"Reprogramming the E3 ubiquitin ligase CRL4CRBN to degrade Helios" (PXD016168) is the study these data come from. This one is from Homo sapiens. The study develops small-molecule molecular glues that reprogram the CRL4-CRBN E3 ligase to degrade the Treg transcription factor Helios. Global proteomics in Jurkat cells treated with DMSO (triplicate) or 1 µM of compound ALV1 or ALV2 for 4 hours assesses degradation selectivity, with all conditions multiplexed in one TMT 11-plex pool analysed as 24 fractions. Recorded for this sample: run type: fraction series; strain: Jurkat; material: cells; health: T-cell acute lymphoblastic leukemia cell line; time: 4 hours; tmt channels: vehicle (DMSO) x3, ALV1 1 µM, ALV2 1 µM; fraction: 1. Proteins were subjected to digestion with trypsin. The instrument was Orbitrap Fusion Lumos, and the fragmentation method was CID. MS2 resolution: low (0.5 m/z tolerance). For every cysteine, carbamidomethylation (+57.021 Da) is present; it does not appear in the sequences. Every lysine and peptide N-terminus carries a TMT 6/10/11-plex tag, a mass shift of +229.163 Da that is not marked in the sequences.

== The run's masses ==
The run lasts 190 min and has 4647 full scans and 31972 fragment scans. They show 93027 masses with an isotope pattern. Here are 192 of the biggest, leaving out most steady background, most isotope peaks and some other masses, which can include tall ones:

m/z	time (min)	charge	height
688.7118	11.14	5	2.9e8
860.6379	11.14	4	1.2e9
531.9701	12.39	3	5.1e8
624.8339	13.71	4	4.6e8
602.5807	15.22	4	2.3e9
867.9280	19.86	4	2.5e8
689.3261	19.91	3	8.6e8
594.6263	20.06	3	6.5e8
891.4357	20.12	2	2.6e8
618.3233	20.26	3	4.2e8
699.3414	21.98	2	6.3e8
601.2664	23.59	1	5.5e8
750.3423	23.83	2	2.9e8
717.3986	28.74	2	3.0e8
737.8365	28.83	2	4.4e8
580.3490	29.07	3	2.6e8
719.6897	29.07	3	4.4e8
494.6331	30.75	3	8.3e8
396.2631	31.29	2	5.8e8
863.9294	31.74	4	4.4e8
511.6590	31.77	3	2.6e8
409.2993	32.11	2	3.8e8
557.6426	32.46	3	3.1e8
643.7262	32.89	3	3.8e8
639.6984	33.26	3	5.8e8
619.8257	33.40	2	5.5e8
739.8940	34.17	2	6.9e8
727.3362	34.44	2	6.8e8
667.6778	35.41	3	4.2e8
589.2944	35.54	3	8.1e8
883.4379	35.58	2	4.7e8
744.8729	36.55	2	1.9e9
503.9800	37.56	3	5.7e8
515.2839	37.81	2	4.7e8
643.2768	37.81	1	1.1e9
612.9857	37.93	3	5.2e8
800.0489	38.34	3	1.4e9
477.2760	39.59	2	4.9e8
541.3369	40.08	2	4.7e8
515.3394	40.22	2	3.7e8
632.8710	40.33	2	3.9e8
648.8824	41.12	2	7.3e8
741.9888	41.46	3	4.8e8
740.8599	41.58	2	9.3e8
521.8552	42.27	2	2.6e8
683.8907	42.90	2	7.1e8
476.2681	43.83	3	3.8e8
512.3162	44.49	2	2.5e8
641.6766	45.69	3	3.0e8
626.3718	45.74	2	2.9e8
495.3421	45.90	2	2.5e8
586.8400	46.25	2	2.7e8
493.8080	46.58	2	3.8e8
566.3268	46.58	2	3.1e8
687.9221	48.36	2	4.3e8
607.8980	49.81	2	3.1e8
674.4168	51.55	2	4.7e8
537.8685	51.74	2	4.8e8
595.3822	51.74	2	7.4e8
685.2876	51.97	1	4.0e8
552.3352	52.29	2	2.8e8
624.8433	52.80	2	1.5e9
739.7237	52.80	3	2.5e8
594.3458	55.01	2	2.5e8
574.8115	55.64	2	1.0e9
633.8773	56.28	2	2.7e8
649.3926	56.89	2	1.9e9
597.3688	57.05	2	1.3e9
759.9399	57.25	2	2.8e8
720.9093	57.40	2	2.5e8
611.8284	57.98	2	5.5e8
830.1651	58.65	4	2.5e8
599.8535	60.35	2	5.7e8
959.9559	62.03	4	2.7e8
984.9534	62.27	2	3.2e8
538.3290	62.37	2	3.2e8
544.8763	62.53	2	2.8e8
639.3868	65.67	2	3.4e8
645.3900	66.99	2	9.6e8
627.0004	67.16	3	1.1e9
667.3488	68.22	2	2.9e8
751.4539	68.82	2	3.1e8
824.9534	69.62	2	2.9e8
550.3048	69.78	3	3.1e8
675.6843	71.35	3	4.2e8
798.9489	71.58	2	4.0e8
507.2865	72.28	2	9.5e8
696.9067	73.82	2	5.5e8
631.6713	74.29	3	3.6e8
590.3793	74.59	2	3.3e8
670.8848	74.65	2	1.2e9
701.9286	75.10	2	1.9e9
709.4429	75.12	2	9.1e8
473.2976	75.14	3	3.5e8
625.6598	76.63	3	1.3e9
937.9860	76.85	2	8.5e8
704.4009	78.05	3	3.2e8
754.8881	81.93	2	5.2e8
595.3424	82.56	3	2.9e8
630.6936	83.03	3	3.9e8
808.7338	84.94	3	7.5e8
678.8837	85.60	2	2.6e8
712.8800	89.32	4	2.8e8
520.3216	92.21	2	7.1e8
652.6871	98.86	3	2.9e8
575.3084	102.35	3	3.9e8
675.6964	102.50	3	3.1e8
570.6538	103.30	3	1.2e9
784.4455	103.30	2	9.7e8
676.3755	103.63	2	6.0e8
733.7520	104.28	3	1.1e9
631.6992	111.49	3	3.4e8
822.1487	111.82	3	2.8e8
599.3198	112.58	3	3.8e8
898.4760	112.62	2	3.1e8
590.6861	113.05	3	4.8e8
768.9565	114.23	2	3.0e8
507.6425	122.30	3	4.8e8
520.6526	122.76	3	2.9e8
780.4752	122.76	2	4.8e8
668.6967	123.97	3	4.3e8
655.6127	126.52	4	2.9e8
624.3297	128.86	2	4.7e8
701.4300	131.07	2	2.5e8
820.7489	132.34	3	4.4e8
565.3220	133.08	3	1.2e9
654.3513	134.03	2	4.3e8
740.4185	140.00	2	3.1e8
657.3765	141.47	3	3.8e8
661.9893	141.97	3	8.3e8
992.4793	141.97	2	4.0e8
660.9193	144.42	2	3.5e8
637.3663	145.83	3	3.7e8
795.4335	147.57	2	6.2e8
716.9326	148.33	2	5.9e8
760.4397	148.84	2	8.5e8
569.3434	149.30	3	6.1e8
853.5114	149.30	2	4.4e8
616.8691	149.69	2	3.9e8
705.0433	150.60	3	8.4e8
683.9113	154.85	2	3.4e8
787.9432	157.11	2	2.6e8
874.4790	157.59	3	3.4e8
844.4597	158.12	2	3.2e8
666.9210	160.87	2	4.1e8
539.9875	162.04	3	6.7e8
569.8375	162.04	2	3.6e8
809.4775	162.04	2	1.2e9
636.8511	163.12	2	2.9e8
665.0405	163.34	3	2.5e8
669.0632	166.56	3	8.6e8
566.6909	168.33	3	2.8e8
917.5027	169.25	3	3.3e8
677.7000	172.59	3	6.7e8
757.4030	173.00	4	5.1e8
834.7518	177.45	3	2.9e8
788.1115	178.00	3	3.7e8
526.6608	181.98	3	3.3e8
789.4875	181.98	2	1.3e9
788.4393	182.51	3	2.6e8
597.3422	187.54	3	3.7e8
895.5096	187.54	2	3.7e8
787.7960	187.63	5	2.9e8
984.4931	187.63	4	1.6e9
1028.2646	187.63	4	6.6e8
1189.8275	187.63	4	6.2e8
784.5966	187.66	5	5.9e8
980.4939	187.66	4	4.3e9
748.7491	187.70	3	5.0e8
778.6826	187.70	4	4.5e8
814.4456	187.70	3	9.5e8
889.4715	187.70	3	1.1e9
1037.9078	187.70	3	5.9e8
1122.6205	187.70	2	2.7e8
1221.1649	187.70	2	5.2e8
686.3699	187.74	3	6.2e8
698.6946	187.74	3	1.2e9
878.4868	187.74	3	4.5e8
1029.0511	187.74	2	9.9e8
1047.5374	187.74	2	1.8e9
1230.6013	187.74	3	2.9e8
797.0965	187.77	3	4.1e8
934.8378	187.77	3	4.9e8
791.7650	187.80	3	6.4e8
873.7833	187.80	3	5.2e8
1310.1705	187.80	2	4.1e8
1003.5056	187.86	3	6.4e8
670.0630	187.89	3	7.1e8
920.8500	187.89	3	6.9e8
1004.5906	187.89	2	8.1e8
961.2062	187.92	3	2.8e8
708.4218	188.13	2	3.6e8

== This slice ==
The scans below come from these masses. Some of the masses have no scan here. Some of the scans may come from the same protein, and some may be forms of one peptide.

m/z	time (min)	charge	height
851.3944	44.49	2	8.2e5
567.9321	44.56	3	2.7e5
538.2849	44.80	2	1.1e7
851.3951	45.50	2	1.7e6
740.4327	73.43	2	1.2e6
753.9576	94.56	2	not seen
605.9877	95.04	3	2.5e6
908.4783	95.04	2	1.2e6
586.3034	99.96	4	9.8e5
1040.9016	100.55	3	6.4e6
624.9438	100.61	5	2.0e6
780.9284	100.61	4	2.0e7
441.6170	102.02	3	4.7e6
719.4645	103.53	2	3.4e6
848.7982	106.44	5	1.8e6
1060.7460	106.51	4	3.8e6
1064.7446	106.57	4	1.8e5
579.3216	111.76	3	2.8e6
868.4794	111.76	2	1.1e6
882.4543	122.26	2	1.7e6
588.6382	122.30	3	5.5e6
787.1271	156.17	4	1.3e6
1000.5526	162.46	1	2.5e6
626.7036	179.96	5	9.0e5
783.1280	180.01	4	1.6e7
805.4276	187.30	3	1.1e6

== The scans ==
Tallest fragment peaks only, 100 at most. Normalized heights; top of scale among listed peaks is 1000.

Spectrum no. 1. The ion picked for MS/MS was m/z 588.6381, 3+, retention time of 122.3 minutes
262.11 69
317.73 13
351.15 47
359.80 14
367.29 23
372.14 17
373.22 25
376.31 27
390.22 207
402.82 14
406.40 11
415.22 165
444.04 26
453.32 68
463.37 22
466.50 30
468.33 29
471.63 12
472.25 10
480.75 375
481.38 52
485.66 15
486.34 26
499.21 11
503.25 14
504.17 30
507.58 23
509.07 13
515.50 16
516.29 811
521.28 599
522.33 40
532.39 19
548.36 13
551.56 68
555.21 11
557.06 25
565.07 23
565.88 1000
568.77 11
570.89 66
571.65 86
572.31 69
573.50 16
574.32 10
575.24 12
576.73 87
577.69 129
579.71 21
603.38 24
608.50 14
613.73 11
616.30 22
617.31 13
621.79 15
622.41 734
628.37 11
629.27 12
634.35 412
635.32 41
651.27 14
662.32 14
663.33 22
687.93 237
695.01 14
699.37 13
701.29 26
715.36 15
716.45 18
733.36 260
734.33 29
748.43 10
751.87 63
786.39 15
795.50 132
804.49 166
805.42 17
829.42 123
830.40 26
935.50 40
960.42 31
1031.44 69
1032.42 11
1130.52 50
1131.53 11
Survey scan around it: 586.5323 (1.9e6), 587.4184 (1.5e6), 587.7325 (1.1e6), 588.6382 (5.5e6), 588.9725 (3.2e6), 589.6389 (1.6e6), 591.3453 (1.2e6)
Top candidate: DVQEQMAVLMQSR [99%]
From: Rab GTPase-binding effector protein 1 (RABEP1, Q15276)
Fragment assignments: 262.11 [y(2)]; 367.29 [y(6)++]; 373.22 [y(3)-NH3]; 390.22 [y(3)]; 415.22 [b(5)++]; 468.33 [y(8)++]; 480.75 [b(6)++]; 504.17 [y(4)-NH3]; 516.29 [b(7)++]; 521.28 [y(4)]; 522.33 [y(4) isotope]; 565.88 [b(8)++]; 572.31 [b(3)]; 573.50 [b(3) isotope]; 616.30 [y(5)-H2O]; 622.41 [b(9)++]; 634.35 [y(5)]; 635.32 [y(5) isotope]; 687.93 [b(10)++]; 733.36 [y(6)]; 734.33 [y(6) isotope]; 751.87 [b(11)++]; 795.50 [b(12)++]; 804.49 [y(7)]; 805.42 [y(7) isotope]; 829.42 [b(5)]; 830.40 [b(5) isotope]; 935.50 [y(8)]; 960.42 [b(6)]; 1031.44 [b(7)]; 1032.42 [b(7) isotope]; 1130.52 [b(8)]; 1131.53 [b(8) isotope]

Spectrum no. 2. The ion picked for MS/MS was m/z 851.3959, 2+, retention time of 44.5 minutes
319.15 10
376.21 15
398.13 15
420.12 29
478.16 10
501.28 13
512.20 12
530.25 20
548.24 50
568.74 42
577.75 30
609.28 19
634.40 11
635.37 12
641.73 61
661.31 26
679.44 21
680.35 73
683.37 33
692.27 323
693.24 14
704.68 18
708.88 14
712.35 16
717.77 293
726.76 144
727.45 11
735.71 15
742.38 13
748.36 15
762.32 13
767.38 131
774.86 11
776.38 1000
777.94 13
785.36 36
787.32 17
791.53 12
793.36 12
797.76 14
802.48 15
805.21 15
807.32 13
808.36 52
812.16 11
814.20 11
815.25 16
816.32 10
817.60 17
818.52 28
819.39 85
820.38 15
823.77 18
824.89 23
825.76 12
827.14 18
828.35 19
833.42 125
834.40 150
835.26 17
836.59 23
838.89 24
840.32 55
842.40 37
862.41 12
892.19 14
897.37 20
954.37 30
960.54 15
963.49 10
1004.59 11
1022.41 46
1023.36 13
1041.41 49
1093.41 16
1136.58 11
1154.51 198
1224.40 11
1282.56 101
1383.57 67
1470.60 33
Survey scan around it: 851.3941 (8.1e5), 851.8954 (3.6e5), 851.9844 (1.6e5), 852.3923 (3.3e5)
Top candidate: TM(ox)MACGGSIQTSVN [85%] or TMM(ox)ACGGSIQTSVN [10%]
Too few site-determining ions to place the modification firmly.
From: T-complex protein 1 subunit eta (CCT7, Q99832)
Fragment assignments for the first candidate: 420.12 [y(4)]; 548.24 [y(5)]; 661.31 [y(6)]; 680.35 [b(4)]; 840.32 [b(5)]; 842.40 [prec-H2O++]; 897.37 [b(6)]; 954.37 [b(7)]; 1022.41 [y(10)]; 1041.41 [b(8)]; 1154.51 [b(9)]; 1282.56 [b(10)]; 1383.57 [b(11)]; 1470.60 [b(12)]

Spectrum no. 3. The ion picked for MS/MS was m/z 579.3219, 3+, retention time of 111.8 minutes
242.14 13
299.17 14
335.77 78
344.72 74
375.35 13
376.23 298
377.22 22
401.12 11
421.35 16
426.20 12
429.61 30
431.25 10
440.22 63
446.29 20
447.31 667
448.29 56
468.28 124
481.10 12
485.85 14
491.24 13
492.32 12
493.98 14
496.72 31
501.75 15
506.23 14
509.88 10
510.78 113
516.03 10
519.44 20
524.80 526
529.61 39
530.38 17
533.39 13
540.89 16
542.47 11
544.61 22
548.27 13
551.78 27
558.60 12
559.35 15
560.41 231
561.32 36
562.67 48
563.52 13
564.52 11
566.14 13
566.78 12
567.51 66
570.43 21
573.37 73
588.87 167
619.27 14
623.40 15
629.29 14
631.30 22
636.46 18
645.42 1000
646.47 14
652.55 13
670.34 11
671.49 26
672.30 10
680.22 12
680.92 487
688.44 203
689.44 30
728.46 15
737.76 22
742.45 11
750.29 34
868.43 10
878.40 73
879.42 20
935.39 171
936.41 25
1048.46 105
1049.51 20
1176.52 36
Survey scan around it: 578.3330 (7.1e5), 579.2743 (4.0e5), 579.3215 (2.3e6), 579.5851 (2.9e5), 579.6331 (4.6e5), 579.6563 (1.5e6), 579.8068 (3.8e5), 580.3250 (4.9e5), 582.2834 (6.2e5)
Top candidate: EEMMQGIQIAK [99%]
From: Kinesin-like protein KIF14 (KIF14, Q15058)
Fragment assignments: 344.72 [y(4)++]; 376.23 [y(1)]; 377.22 [y(1) isotope]; 447.31 [y(2)]; 448.29 [y(2) isotope]; 468.28 [b(6)++]; 524.80 [b(7)++]; 560.41 [y(3)]; 561.32 [y(3) isotope]; 573.37 [prec-H2O+++]; 588.87 [b(8)++]; 645.42 [b(9)++]; 671.49 [y(4)-NH3]; 672.30 [y(4)-NH3 isotope]; 680.92 [b(10)++]; 688.44 [y(4)]; 750.29 [b(4)]; 878.40 [b(5)]; 879.42 [b(5) isotope]; 935.39 [b(6)]; 936.41 [b(6) isotope]; 1048.46 [b(7)]; 1049.51 [b(7) isotope]; 1176.52 [b(8)]

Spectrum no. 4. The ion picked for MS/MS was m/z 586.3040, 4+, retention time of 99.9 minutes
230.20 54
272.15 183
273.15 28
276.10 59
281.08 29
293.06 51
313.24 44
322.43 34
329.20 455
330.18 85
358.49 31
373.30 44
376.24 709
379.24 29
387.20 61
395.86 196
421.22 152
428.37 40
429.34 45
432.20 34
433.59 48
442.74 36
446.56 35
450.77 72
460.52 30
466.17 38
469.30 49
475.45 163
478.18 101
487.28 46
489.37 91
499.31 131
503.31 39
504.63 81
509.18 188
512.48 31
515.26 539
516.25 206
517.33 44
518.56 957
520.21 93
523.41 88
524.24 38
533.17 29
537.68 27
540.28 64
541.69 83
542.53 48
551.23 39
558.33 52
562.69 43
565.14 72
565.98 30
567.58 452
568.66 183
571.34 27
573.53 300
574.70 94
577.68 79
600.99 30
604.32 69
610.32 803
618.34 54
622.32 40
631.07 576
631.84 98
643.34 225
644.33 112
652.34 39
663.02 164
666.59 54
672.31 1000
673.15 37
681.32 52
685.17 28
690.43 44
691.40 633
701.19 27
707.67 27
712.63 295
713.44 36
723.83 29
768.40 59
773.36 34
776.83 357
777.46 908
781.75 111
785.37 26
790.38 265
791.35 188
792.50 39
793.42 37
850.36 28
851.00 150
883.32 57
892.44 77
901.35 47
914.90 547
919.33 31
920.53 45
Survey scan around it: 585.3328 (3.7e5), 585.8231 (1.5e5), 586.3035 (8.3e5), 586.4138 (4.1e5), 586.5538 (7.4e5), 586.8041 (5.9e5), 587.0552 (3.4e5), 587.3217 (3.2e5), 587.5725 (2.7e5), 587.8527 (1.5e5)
Top candidate: RIPHTDPVDYEFQWGPR [99%]
From: Non-structural maintenance of chromosomes element 3 homolog (NSMCE3, Q96MG7)
Fragment assignments: 272.15 [y(2)]; 329.20 [y(3)]; 395.86 [y(6)++]; 421.22 [b(9)+++]; 475.45 [b(6)++ or b(10)+++]; 499.31 [b(2)]; 515.26 [y(4)]; 516.25 [y(4) isotope]; 518.56 [b(11)+++]; 541.69 [y(8)++]; 567.58 [b(12)+++]; 573.53 [b(8)++]; 610.32 [b(13)+++]; 631.07 [b(9)++]; 643.34 [y(5)]; 644.33 [y(5) isotope]; 672.31 [b(14)+++]; 691.40 [b(15)+++]; 712.63 [b(10)++]; 776.83 [b(11)++]; 790.38 [y(6)]; 914.90 [b(13)++]

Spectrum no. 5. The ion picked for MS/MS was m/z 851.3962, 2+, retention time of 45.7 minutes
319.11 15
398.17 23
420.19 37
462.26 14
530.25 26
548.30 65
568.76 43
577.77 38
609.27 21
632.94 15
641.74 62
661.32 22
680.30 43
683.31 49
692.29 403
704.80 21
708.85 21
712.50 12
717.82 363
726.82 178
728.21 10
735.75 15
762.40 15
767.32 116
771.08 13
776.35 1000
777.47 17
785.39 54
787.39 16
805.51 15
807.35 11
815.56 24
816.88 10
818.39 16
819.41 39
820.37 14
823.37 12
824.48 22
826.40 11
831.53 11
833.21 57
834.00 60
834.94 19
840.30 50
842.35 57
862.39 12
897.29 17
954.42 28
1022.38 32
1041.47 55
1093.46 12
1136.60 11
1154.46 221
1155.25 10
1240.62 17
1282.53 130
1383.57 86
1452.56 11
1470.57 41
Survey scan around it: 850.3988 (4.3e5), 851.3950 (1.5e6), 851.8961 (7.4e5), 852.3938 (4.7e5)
The same precursor as scan 2. A modification may sit on another residue here, which would move the fragments between the two sites. Shared peaks include scan 2's b(9), b(10), b(11), b(12), y(4), y(5), y(6) and y(10).
Top candidate: TMM(ox)ACGGSIQTSVN [90%] or TM(ox)MACGGSIQTSVN [5%]
Too few site-determining ions to place the modification firmly.
From: T-complex protein 1 subunit eta (CCT7, Q99832)
Fragment assignments for the first candidate: 319.11 [y(3)]; 420.19 [y(4)]; 530.25 [y(5)-H2O]; 548.30 [y(5)]; 609.27 [b(3)]; 661.32 [y(6)]; 680.30 [b(4)]; 840.30 [b(5)]; 842.35 [prec-H2O++]; 954.42 [b(7)]; 1022.38 [y(10)]; 1041.47 [b(8)]; 1154.46 [b(9)]; 1282.53 [b(10)]; 1383.57 [b(11)]; 1470.57 [b(12)]

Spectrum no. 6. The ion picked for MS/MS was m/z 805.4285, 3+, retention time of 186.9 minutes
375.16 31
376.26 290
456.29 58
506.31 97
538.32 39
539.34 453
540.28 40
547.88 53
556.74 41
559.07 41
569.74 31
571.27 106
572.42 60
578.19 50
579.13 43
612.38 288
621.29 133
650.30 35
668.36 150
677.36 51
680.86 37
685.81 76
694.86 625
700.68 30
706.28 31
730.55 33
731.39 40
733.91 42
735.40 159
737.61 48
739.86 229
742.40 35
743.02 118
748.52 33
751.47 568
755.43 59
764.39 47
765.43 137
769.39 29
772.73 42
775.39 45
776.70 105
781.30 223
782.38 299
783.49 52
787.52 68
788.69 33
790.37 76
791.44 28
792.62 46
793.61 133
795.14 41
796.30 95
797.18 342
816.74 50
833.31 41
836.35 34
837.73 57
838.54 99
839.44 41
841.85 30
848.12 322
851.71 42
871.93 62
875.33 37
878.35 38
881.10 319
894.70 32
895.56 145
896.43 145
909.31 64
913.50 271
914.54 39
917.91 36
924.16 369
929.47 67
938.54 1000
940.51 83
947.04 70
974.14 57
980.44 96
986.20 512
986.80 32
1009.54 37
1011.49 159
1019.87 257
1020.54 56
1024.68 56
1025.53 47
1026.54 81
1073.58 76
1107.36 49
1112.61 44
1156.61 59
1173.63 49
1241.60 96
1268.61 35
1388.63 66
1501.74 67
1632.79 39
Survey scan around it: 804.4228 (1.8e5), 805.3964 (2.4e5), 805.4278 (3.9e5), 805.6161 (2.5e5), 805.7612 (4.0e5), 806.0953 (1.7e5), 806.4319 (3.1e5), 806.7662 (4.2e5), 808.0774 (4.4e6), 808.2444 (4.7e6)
Top candidate: IIDPSGQATEFIMNEYK [99%]
From: Cytoplasmic dynein 1 heavy chain 1 (DYNC1H1, Q14204)
Fragment assignments: 376.26 [y(1)]; 456.29 [b(2)]; 506.31 [b(8)++]; 539.34 [y(2)]; 540.28 [y(2) isotope]; 556.74 [b(9)++]; 571.27 [b(3)]; 612.38 [b(10)-H2O++]; 621.29 [b(10)++]; 668.36 [y(3) or b(4)]; 694.86 [b(11)++]; 751.47 [b(12)++]; 755.43 [b(5)]; 764.39 [y(4)-H2O]; 765.43 [y(4)-NH3]; 782.38 [y(4)]; 783.49 [y(4) isotope]; 896.43 [y(5)-NH3]; 913.50 [y(5)]; 914.54 [y(5) isotope]; 938.54 [b(15)++]; 940.51 [b(7)]; 980.44 [y(15)++]; 1009.54 [y(6)-NH3]; 1011.49 [b(8)]; 1019.87 [b(16)++]; 1026.54 [y(6)]; 1112.61 [b(9)]; 1156.61 [y(7)-NH3]; 1173.63 [y(7)]; 1241.60 [b(10)]; 1388.63 [b(11)]; 1501.74 [b(12)]; 1632.79 [b(13)]

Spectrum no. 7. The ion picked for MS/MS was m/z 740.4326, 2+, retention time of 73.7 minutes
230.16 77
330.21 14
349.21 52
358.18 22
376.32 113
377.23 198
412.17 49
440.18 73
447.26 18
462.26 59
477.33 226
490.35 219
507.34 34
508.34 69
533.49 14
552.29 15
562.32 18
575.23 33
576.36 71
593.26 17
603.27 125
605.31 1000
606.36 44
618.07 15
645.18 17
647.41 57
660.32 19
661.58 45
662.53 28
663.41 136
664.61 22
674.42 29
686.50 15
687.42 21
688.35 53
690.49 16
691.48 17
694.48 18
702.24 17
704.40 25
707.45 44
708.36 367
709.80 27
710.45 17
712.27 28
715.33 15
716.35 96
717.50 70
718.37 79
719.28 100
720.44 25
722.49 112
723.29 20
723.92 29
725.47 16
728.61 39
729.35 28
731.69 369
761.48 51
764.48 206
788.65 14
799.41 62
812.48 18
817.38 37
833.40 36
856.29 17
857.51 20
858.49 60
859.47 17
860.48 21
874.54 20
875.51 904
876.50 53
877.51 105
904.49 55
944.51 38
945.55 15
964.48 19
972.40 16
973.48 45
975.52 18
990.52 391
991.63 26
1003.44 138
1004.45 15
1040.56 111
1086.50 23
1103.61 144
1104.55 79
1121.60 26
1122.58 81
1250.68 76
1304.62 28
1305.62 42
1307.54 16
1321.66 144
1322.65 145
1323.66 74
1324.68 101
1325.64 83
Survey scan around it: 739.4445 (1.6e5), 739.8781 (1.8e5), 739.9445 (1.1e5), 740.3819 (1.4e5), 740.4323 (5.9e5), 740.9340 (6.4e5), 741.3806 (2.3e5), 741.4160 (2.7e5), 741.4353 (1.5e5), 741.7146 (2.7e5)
Top candidate: FIN(deam)NNAVTK [98%]
From: Cullin-1 (CUL1, Q13616)
Fragment assignments: 349.21 [a(1)]; 358.18 [y(1)-H2O]; 376.32 [y(1)]; 377.23 [b(1)]; 462.26 [a(2)]; 477.33 [y(2)]; 490.35 [b(2)]; 576.36 [y(3)]; 605.31 [b(3)]; 606.36 [b(3) isotope]; 647.41 [y(4)]; 719.28 [b(4)]; 720.44 [b(4) isotope]; 731.69 [prec-H2O++]; 761.48 [y(5)]; 833.40 [b(5)]; 858.49 [y(6)-NH3]; 859.47 [y(6)-NH3 isotope]; 875.51 [y(6)]; 904.49 [b(6)]; 973.48 [y(7)-NH3]; 990.52 [y(7)]; 991.63 [y(7) isotope]; 1003.44 [b(7)]; 1004.45 [b(7) isotope]; 1103.61 [y(8)]; 1104.55 [b(8)]

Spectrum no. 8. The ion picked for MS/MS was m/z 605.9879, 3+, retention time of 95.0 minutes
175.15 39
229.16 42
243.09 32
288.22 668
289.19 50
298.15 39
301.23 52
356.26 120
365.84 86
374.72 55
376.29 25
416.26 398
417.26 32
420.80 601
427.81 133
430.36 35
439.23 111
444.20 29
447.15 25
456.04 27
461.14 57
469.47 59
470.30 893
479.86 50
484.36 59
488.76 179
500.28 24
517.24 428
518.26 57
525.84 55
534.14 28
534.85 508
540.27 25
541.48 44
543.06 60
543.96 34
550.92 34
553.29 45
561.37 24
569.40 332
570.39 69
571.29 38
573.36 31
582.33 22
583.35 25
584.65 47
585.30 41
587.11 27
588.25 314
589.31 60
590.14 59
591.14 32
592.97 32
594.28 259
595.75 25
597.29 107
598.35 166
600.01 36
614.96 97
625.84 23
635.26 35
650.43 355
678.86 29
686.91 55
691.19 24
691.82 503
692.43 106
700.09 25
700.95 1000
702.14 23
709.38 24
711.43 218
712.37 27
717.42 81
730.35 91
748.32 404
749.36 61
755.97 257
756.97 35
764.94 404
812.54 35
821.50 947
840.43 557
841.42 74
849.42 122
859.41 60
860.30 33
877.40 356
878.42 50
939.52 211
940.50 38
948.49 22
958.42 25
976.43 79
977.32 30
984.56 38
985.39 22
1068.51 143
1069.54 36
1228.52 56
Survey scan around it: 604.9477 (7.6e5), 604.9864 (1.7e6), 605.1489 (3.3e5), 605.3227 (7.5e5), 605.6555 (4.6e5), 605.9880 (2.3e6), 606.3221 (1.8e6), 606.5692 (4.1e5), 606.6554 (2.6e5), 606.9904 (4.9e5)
Top candidate: APAELEVECATQLR [99%]
From: Phorbol-12-myristate-13-acetate-induced protein 1 (PMAIP1, Q13794)
Fragment assignments: 175.15 [y(1)]; 288.22 [y(2)]; 301.23 [b(1)]; 356.26 [b(5)++]; 416.26 [y(3)]; 417.26 [y(3) isotope]; 420.80 [b(6)++]; 439.23 [y(7)++]; 470.30 [b(7)++]; 488.76 [y(8)++]; 500.28 [y(4)-NH3]; 517.24 [y(4)]; 518.26 [y(4) isotope]; 534.85 [b(8)++]; 553.29 [y(9)++]; 588.25 [y(5)]; 589.31 [y(5) isotope]; 598.35 [b(4)]; 614.96 [b(9)++]; 650.43 [b(10)++]; 691.82 [b(11)-H2O++]; 700.95 [b(11)++]; 711.43 [b(5)]; 712.37 [b(5) isotope]; 730.35 [y(6)-H2O]; 748.32 [y(6)]; 755.97 [b(12)-H2O++]; 764.94 [b(12)++]; 821.50 [b(13)++]; 840.43 [b(6)]; 841.42 [b(6) isotope]; 877.40 [y(7)]; 878.42 [y(7) isotope]; 939.52 [b(7)]; 940.50 [b(7) isotope]; 976.43 [y(8)]; 977.32 [y(8) isotope]; 1068.51 [b(8)]; 1069.54 [b(8) isotope]; 1228.52 [b(9)]

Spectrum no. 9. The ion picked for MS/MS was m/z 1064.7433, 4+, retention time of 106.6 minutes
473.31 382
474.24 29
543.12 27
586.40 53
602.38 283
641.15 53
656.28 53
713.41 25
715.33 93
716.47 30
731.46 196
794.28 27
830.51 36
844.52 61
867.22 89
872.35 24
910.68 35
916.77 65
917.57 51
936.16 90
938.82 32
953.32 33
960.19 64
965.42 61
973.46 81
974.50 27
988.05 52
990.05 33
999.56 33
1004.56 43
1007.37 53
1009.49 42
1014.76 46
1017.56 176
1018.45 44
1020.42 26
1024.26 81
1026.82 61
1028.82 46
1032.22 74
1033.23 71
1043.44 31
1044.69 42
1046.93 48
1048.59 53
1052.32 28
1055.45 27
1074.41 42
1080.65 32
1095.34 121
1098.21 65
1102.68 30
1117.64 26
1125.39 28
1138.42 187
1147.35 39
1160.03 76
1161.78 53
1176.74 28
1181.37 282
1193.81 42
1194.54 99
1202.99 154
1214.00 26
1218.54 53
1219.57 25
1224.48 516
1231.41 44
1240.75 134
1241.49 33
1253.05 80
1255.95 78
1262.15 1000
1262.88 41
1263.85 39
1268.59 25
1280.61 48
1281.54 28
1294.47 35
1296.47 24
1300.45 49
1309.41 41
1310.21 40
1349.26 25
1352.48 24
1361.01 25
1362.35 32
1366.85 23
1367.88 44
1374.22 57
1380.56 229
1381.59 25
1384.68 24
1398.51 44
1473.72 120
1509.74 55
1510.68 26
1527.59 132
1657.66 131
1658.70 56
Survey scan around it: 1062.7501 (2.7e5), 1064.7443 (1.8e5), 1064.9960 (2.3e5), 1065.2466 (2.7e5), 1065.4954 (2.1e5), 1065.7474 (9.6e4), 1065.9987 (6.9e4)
Top candidate: EEISEAEPGGGSLGDGRPPEESAHEM(ox)MEEEEEIPK [50%] or EEISEAEPGGGSLGDGRPPEESAHEMM(ox)EEEEEIPK [45%]
Too few site-determining ions to place the modification firmly.
From: Eukaryotic peptide chain release factor GTP-binding subunit ERF3A (GSPT1, P15170)
Fragment assignments for the first candidate: 473.31 [y(2)]; 474.24 [y(2) isotope]; 586.40 [y(3)]; 715.33 [y(4)]; 716.47 [y(4) isotope]; 844.52 [y(5)]; 867.22 [y(20)+++]; 936.16 [b(17)++]; 973.46 [y(6)]; 974.50 [y(6) isotope]; 1017.56 [b(7)]; 1018.45 [b(7) isotope]; 1024.26 [b(19)-H2O++ or b(19)-NH3++]; 1095.34 [b(29)+++]; 1138.42 [b(30)+++]; 1181.37 [b(31)+++]; 1224.48 [b(32)+++]; 1262.15 [b(33)+++]; 1509.74 [y(10)]; 1510.68 [y(10) isotope]; 1657.66 [b(15)]; 1658.70 [b(15) isotope]

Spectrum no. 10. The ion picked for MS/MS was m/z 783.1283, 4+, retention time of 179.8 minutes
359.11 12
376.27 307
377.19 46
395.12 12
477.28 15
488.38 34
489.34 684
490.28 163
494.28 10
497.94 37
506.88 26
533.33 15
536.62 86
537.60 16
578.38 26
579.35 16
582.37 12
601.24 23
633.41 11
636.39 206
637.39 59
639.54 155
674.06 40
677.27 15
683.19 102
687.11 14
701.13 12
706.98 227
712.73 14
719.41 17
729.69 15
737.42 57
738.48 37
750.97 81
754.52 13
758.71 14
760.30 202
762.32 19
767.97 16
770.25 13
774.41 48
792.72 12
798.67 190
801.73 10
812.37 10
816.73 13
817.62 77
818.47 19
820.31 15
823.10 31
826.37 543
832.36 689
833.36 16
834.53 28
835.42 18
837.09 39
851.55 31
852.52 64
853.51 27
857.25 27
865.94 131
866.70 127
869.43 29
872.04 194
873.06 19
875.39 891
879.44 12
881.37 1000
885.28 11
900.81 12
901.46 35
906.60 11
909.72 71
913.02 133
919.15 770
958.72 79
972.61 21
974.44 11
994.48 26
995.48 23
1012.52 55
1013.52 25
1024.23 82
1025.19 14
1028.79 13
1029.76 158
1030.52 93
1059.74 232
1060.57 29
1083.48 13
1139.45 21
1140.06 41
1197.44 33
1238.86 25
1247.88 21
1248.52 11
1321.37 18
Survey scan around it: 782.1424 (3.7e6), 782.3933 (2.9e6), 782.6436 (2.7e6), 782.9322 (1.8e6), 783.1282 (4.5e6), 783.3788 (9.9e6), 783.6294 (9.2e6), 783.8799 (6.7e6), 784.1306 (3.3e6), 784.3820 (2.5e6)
Top candidate: LFEFMHETHDGVQDMACDTFIK [99%]
From: Exportin-1 (XPO1, O14980)
Fragment assignments: 376.27 [y(1)]; 377.19 [y(1) isotope]; 489.34 [y(2)]; 506.88 [y(6)++]; 636.39 [y(3)]; 637.39 [y(3) isotope]; 639.54 [b(14)+++]; 683.19 [b(15)+++]; 706.98 [b(16)+++]; 737.42 [y(4)]; 760.30 [b(17)+++]; 798.67 [b(18)+++ or y(12)-H2O++]; 832.36 [b(19)+++]; 834.53 [y(5)-H2O]; 835.42 [y(5)-H2O isotope]; 837.09 [b(12)++]; 852.52 [y(5)]; 853.51 [y(5) isotope]; 881.37 [b(20)+++]; 919.15 [b(21)+++]; 958.72 [b(14)++]; 994.48 [y(6)-H2O]; 1012.52 [y(6)]; 1013.52 [y(6) isotope]; 1024.23 [b(15)++]; 1059.74 [b(16)++]; 1139.45 [b(17)++]

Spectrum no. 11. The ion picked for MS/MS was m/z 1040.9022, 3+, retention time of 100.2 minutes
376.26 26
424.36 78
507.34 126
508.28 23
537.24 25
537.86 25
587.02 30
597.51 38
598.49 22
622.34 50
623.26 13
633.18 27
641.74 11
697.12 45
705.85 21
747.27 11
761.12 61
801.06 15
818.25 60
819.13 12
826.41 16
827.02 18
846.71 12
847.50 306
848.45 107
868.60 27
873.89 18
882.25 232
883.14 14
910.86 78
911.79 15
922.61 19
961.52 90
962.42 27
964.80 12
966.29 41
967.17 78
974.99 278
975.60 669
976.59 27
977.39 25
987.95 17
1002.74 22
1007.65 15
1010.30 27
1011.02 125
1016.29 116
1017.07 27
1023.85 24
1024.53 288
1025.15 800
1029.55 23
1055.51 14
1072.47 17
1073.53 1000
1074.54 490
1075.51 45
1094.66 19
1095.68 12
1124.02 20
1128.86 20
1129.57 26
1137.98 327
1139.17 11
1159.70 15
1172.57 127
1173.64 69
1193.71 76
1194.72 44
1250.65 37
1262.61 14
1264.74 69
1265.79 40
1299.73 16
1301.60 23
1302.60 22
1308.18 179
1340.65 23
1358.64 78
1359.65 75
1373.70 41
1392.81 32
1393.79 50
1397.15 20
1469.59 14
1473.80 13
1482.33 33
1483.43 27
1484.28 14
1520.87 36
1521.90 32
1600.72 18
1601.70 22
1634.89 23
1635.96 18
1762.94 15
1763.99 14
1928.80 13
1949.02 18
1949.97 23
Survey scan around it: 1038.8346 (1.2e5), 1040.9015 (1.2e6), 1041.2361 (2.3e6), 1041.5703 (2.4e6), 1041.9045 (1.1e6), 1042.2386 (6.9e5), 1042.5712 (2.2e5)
Top candidate: VLRPQVTAVAQQNQGEVPEPQDMK [99%]
From: Cytoplasmic dynein 1 heavy chain 1 (DYNC1H1, Q14204)
Fragment assignments: 376.26 [y(1)]; 507.34 [y(2)]; 508.28 [y(2) isotope]; 537.24 [y(7)++]; 597.51 [b(9)++]; 622.34 [y(3)]; 623.26 [y(3) isotope]; 761.12 [b(12)++]; 847.50 [y(5)]; 848.45 [y(5) isotope]; 882.25 [b(14)++]; 922.61 [b(6)]; 974.99 [b(16)++]; 1016.29 [b(17)-NH3++]; 1024.53 [b(17)++]; 1073.53 [y(7)]; 1074.54 [y(7) isotope]; 1094.66 [b(8)]; 1095.68 [b(8) isotope]; 1137.98 [b(19)++]; 1172.57 [y(8)]; 1173.64 [y(8) isotope]; 1193.71 [b(9)]; 1194.72 [b(9) isotope]; 1264.74 [b(10)]; 1265.79 [b(10) isotope]; 1301.60 [y(9)]; 1302.60 [y(9) isotope]; 1308.18 [b(22)++]; 1358.64 [y(10)]; 1359.65 [y(10) isotope]; 1392.81 [b(11)]; 1520.87 [b(12)]; 1521.90 [b(12) isotope]; 1600.72 [y(12)]; 1601.70 [y(12) isotope]; 1634.89 [b(13)]; 1635.96 [b(13) isotope]; 1762.94 [b(14)]; 1763.99 [b(14) isotope]; 1949.02 [b(16)]; 1949.97 [b(16) isotope]

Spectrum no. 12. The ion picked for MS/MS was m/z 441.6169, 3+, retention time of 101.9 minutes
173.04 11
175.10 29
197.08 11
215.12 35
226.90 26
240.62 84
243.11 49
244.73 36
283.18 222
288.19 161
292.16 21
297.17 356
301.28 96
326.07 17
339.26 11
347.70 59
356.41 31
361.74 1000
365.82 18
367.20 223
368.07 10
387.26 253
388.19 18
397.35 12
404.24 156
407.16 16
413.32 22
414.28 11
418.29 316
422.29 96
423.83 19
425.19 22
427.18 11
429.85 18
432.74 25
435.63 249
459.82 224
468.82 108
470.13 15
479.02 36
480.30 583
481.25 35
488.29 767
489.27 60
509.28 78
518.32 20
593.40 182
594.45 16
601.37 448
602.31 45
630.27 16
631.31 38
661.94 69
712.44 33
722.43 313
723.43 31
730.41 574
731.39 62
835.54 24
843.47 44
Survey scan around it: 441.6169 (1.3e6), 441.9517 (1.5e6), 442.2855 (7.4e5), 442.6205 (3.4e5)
Top candidate: HILEITVLR [99%]
From: Kinesin-like protein KIF14 (KIF14, Q15058)
Fragment assignments: 175.10 [y(1)]; 240.62 [b(2)++]; 244.73 [y(4)++]; 288.19 [y(2)]; 292.16 [y(5)-H2O++]; 297.17 [b(3)++]; 301.28 [y(5)++]; 361.74 [b(4)++]; 367.20 [b(1)]; 368.07 [b(1) isotope]; 387.26 [y(3)]; 388.19 [y(3) isotope]; 413.32 [y(7)-H2O++]; 418.29 [b(5)++]; 422.29 [y(7)++]; 435.63 [prec-H2O+++]; 459.82 [b(6)-H2O++]; 468.82 [b(6)++]; 479.02 [y(8)++]; 480.30 [b(2)]; 481.25 [b(2) isotope]; 488.29 [y(4)]; 489.27 [y(4) isotope]; 509.28 [b(7)-H2O++]; 518.32 [b(7)++]; 593.40 [b(3)]; 594.45 [b(3) isotope]; 601.37 [y(5)]; 602.31 [y(5) isotope]; 712.44 [y(6)-H2O]; 722.43 [b(4)]; 723.43 [b(4) isotope]; 730.41 [y(6)]; 731.39 [y(6) isotope]; 835.54 [b(5)]; 843.47 [y(7)]

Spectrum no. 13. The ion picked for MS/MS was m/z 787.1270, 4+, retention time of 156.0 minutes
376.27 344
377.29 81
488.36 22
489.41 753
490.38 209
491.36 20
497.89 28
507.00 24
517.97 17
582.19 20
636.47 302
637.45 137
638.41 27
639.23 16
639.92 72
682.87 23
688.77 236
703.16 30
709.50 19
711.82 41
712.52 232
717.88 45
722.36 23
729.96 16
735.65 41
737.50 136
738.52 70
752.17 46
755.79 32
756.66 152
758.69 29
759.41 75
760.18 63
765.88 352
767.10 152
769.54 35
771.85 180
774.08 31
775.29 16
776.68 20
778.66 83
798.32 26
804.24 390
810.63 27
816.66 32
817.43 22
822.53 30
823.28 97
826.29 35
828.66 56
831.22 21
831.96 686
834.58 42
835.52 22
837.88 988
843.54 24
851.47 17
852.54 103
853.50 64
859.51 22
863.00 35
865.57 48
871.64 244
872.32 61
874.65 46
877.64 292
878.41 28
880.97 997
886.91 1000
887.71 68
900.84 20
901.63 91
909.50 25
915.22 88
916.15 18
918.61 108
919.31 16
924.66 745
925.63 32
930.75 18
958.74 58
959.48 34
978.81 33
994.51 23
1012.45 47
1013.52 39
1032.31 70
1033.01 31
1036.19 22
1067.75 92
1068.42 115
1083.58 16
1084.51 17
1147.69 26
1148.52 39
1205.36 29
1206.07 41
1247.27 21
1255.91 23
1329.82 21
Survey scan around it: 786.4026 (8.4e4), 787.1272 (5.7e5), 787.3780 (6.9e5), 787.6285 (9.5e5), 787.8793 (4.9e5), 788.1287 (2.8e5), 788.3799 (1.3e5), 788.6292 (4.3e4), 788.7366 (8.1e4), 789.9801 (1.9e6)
Relative to scan 10, this peptide measures about 15.99 Da heavier. The peaks in common include that scan's y(1), y(2), y(3), y(4) and y(5). Moved by the same mass, divided by the ion's charge: scan 10's b(16)++ to 1067.75, b(17)++ to 1147.69.
Top candidate: LFEFMHETHDGVQDM(ox)ACDTFIK [60%] or LFEFM(ox)HETHDGVQDMACDTFIK [40%]
Too few site-determining ions to place the modification firmly.
From: Exportin-1 (XPO1, O14980)
Fragment assignments for the first candidate: 376.27 [y(1)]; 377.29 [y(1) isotope]; 489.41 [y(2)]; 636.47 [y(3)]; 637.45 [y(3) isotope]; 737.50 [y(4)]; 738.52 [y(4) isotope]; 778.66 [b(11)-H2O++ or y(11)-NH3++]; 852.54 [y(5)]; 853.50 [y(5) isotope]; 994.51 [y(6)-H2O]; 1067.75 [b(16)++]; 1083.58 [y(7)]; 1147.69 [b(17)++]

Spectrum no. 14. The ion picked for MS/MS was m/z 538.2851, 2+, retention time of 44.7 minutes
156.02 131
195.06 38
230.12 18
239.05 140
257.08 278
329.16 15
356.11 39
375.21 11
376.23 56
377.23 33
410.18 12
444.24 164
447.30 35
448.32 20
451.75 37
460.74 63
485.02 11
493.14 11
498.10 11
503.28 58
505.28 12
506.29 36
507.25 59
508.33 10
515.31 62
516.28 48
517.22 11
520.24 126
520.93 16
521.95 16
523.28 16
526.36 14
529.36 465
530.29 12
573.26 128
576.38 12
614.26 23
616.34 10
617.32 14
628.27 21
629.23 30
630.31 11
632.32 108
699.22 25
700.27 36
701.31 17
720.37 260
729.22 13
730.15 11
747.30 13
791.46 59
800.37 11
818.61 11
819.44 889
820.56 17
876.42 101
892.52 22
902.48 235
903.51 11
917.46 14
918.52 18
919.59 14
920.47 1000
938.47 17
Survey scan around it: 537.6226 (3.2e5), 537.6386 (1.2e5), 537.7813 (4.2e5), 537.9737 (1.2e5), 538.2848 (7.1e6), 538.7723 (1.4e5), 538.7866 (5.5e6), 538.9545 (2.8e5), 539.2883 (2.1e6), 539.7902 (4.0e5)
Top candidate: VDEFVTH [99%]
From: Alcohol dehydrogenase class-3 (ADH5, P11766)
Fragment assignments: 156.02 [y(1)]; 239.05 [y(2)-H2O]; 257.08 [y(2)]; 356.11 [y(3)]; 444.24 [b(2)]; 503.28 [y(4)]; 529.36 [prec-H2O++]; 573.26 [b(3)]; 614.26 [y(5)-H2O]; 632.32 [y(5)]; 720.37 [b(4)]; 791.46 [a(5)]; 819.44 [b(5)]; 820.56 [b(5) isotope]; 892.52 [a(6)]; 902.48 [b(6)-H2O]; 903.51 [b(6)-H2O isotope]; 920.47 [b(6)]

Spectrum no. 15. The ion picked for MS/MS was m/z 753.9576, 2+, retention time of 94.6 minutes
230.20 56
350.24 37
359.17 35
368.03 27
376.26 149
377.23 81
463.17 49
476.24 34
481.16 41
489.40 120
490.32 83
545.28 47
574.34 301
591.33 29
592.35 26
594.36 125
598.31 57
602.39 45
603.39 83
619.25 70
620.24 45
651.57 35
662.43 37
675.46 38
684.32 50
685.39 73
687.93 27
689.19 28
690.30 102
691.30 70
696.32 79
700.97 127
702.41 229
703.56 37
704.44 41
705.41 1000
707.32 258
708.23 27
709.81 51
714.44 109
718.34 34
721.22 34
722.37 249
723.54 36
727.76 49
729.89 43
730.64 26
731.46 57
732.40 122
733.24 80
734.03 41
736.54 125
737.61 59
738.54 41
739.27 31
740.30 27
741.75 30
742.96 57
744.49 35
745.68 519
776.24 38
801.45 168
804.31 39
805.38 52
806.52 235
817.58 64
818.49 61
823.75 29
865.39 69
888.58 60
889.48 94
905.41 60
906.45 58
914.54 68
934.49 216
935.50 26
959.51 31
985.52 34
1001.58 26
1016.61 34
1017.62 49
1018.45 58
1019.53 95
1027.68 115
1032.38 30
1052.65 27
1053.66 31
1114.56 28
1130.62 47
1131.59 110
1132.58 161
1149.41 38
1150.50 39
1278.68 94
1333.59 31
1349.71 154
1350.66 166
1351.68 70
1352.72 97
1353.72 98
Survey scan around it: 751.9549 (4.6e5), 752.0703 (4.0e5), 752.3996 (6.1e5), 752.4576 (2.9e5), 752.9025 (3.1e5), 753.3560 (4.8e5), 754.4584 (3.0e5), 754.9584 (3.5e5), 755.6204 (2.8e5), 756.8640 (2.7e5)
Top candidate: FNQANTILK [99%]
From: Death effector domain-containing protein (DEDD, O75618)
Fragment assignments: 376.26 [y(1)]; 463.17 [a(2)]; 489.40 [y(2)]; 591.33 [a(3)]; 619.25 [b(3)]; 685.39 [y(4)-H2O]; 690.30 [b(4)]; 804.31 [b(5)]; 817.58 [y(5)]; 905.41 [b(6)]; 1001.58 [b(7)-NH3]; 1016.61 [y(7)]; 1018.45 [b(7)]; 1114.56 [b(8)-NH3]; 1130.62 [y(8)]; 1131.59 [b(8)]

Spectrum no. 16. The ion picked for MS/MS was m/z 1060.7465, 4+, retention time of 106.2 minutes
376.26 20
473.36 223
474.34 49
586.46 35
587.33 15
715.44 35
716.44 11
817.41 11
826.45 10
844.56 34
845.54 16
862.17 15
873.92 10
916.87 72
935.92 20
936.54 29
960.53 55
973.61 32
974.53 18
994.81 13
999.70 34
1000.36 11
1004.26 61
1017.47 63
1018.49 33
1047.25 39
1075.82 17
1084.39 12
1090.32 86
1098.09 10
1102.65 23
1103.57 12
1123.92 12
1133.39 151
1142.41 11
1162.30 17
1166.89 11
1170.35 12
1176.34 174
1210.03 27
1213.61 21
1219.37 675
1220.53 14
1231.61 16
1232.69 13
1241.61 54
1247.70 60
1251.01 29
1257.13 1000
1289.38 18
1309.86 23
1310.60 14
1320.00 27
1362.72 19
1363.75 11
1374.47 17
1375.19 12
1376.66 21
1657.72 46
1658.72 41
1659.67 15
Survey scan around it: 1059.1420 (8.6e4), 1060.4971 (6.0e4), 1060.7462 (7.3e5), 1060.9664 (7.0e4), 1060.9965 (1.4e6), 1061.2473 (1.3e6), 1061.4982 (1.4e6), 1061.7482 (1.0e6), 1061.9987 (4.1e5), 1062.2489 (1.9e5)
Top candidate: EEISEAEPGGGSLGDGRPPEESAHEMMEEEEEIPK [99%]
From: Eukaryotic peptide chain release factor GTP-binding subunit ERF3A (GSPT1, P15170)
Fragment assignments: 473.36 [y(2)]; 474.34 [y(2) isotope]; 586.46 [y(3)]; 587.33 [y(3) isotope]; 715.44 [y(4)]; 716.44 [y(4) isotope]; 844.56 [y(5)]; 845.54 [y(5) isotope]; 935.92 [b(17)++]; 973.61 [y(6)]; 974.53 [y(6) isotope]; 1017.47 [b(7)]; 1018.49 [b(7) isotope]; 1102.65 [y(7)]; 1103.57 [y(7) isotope]; 1176.34 [b(31)+++ or y(18)-H2O++]; 1213.61 [y(8)-H2O]; 1309.86 [b(24)++]; 1657.72 [b(15)]; 1658.72 [b(15) isotope]

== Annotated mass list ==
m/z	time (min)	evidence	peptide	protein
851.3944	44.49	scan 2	TM(ox)MACGGSIQTSVN (site uncertain)	CCT7
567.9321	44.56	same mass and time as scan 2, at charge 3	TM(ox)MACGGSIQTSVN (site uncertain)	CCT7
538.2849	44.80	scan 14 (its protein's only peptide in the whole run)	VDEFVTH	ADH5 (rests on one peptide)
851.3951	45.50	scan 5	TMM(ox)ACGGSIQTSVN (site uncertain)	CCT7
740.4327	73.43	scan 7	FIN(deam)NNAVTK	CUL1
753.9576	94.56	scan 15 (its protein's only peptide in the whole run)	FNQANTILK	DEDD (rests on one peptide)
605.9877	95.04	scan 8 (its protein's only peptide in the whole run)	APAELEVECATQLR	PMAIP1 (rests on one peptide)
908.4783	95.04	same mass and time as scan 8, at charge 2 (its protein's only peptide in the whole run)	APAELEVECATQLR	PMAIP1 (rests on one peptide)
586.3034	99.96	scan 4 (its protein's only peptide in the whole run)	RIPHTDPVDYEFQWGPR	NSMCE3 (rests on one peptide)
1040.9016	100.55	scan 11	VLRPQVTAVAQQNQGEVPEPQDMK	DYNC1H1
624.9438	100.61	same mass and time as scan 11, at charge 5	VLRPQVTAVAQQNQGEVPEPQDMK	DYNC1H1
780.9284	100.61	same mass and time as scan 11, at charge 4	VLRPQVTAVAQQNQGEVPEPQDMK	DYNC1H1
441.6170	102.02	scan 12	HILEITVLR	KIF14
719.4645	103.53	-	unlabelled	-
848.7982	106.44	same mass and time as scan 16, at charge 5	EEISEAEPGGGSLGDGRPPEESAHEMMEEEEEIPK	GSPT1
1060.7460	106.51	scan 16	EEISEAEPGGGSLGDGRPPEESAHEMMEEEEEIPK	GSPT1
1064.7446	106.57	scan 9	EEISEAEPGGGSLGDGRPPEESAHEM(ox)MEEEEEIPK (site uncertain)	GSPT1
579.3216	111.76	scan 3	EEMMQGIQIAK	KIF14
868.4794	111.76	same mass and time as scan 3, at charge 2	EEMMQGIQIAK	KIF14
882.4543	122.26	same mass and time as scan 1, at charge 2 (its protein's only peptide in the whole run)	DVQEQMAVLMQSR	RABEP1 (rests on one peptide)
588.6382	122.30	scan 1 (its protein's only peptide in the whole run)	DVQEQMAVLMQSR	RABEP1 (rests on one peptide)
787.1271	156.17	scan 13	LFEFMHETHDGVQDM(ox)ACDTFIK (site uncertain)	XPO1
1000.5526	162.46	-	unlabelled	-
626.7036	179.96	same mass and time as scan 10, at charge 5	LFEFMHETHDGVQDMACDTFIK	XPO1
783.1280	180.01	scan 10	LFEFMHETHDGVQDMACDTFIK	XPO1
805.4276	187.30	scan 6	IIDPSGQATEFIMNEYK	DYNC1H1

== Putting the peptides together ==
- Scans 3 and 12: 2 peptides of Kinesin-like protein KIF14 (KIF14, Q15058). These scans cover residues 875-883 and 952-962 of its 1648 residues.
- Scans 6 and 11: 2 peptides of Cytoplasmic dynein 1 heavy chain 1 (DYNC1H1, Q14204). These scans cover residues 483-506 and 3589-3605 of its 4646 residues.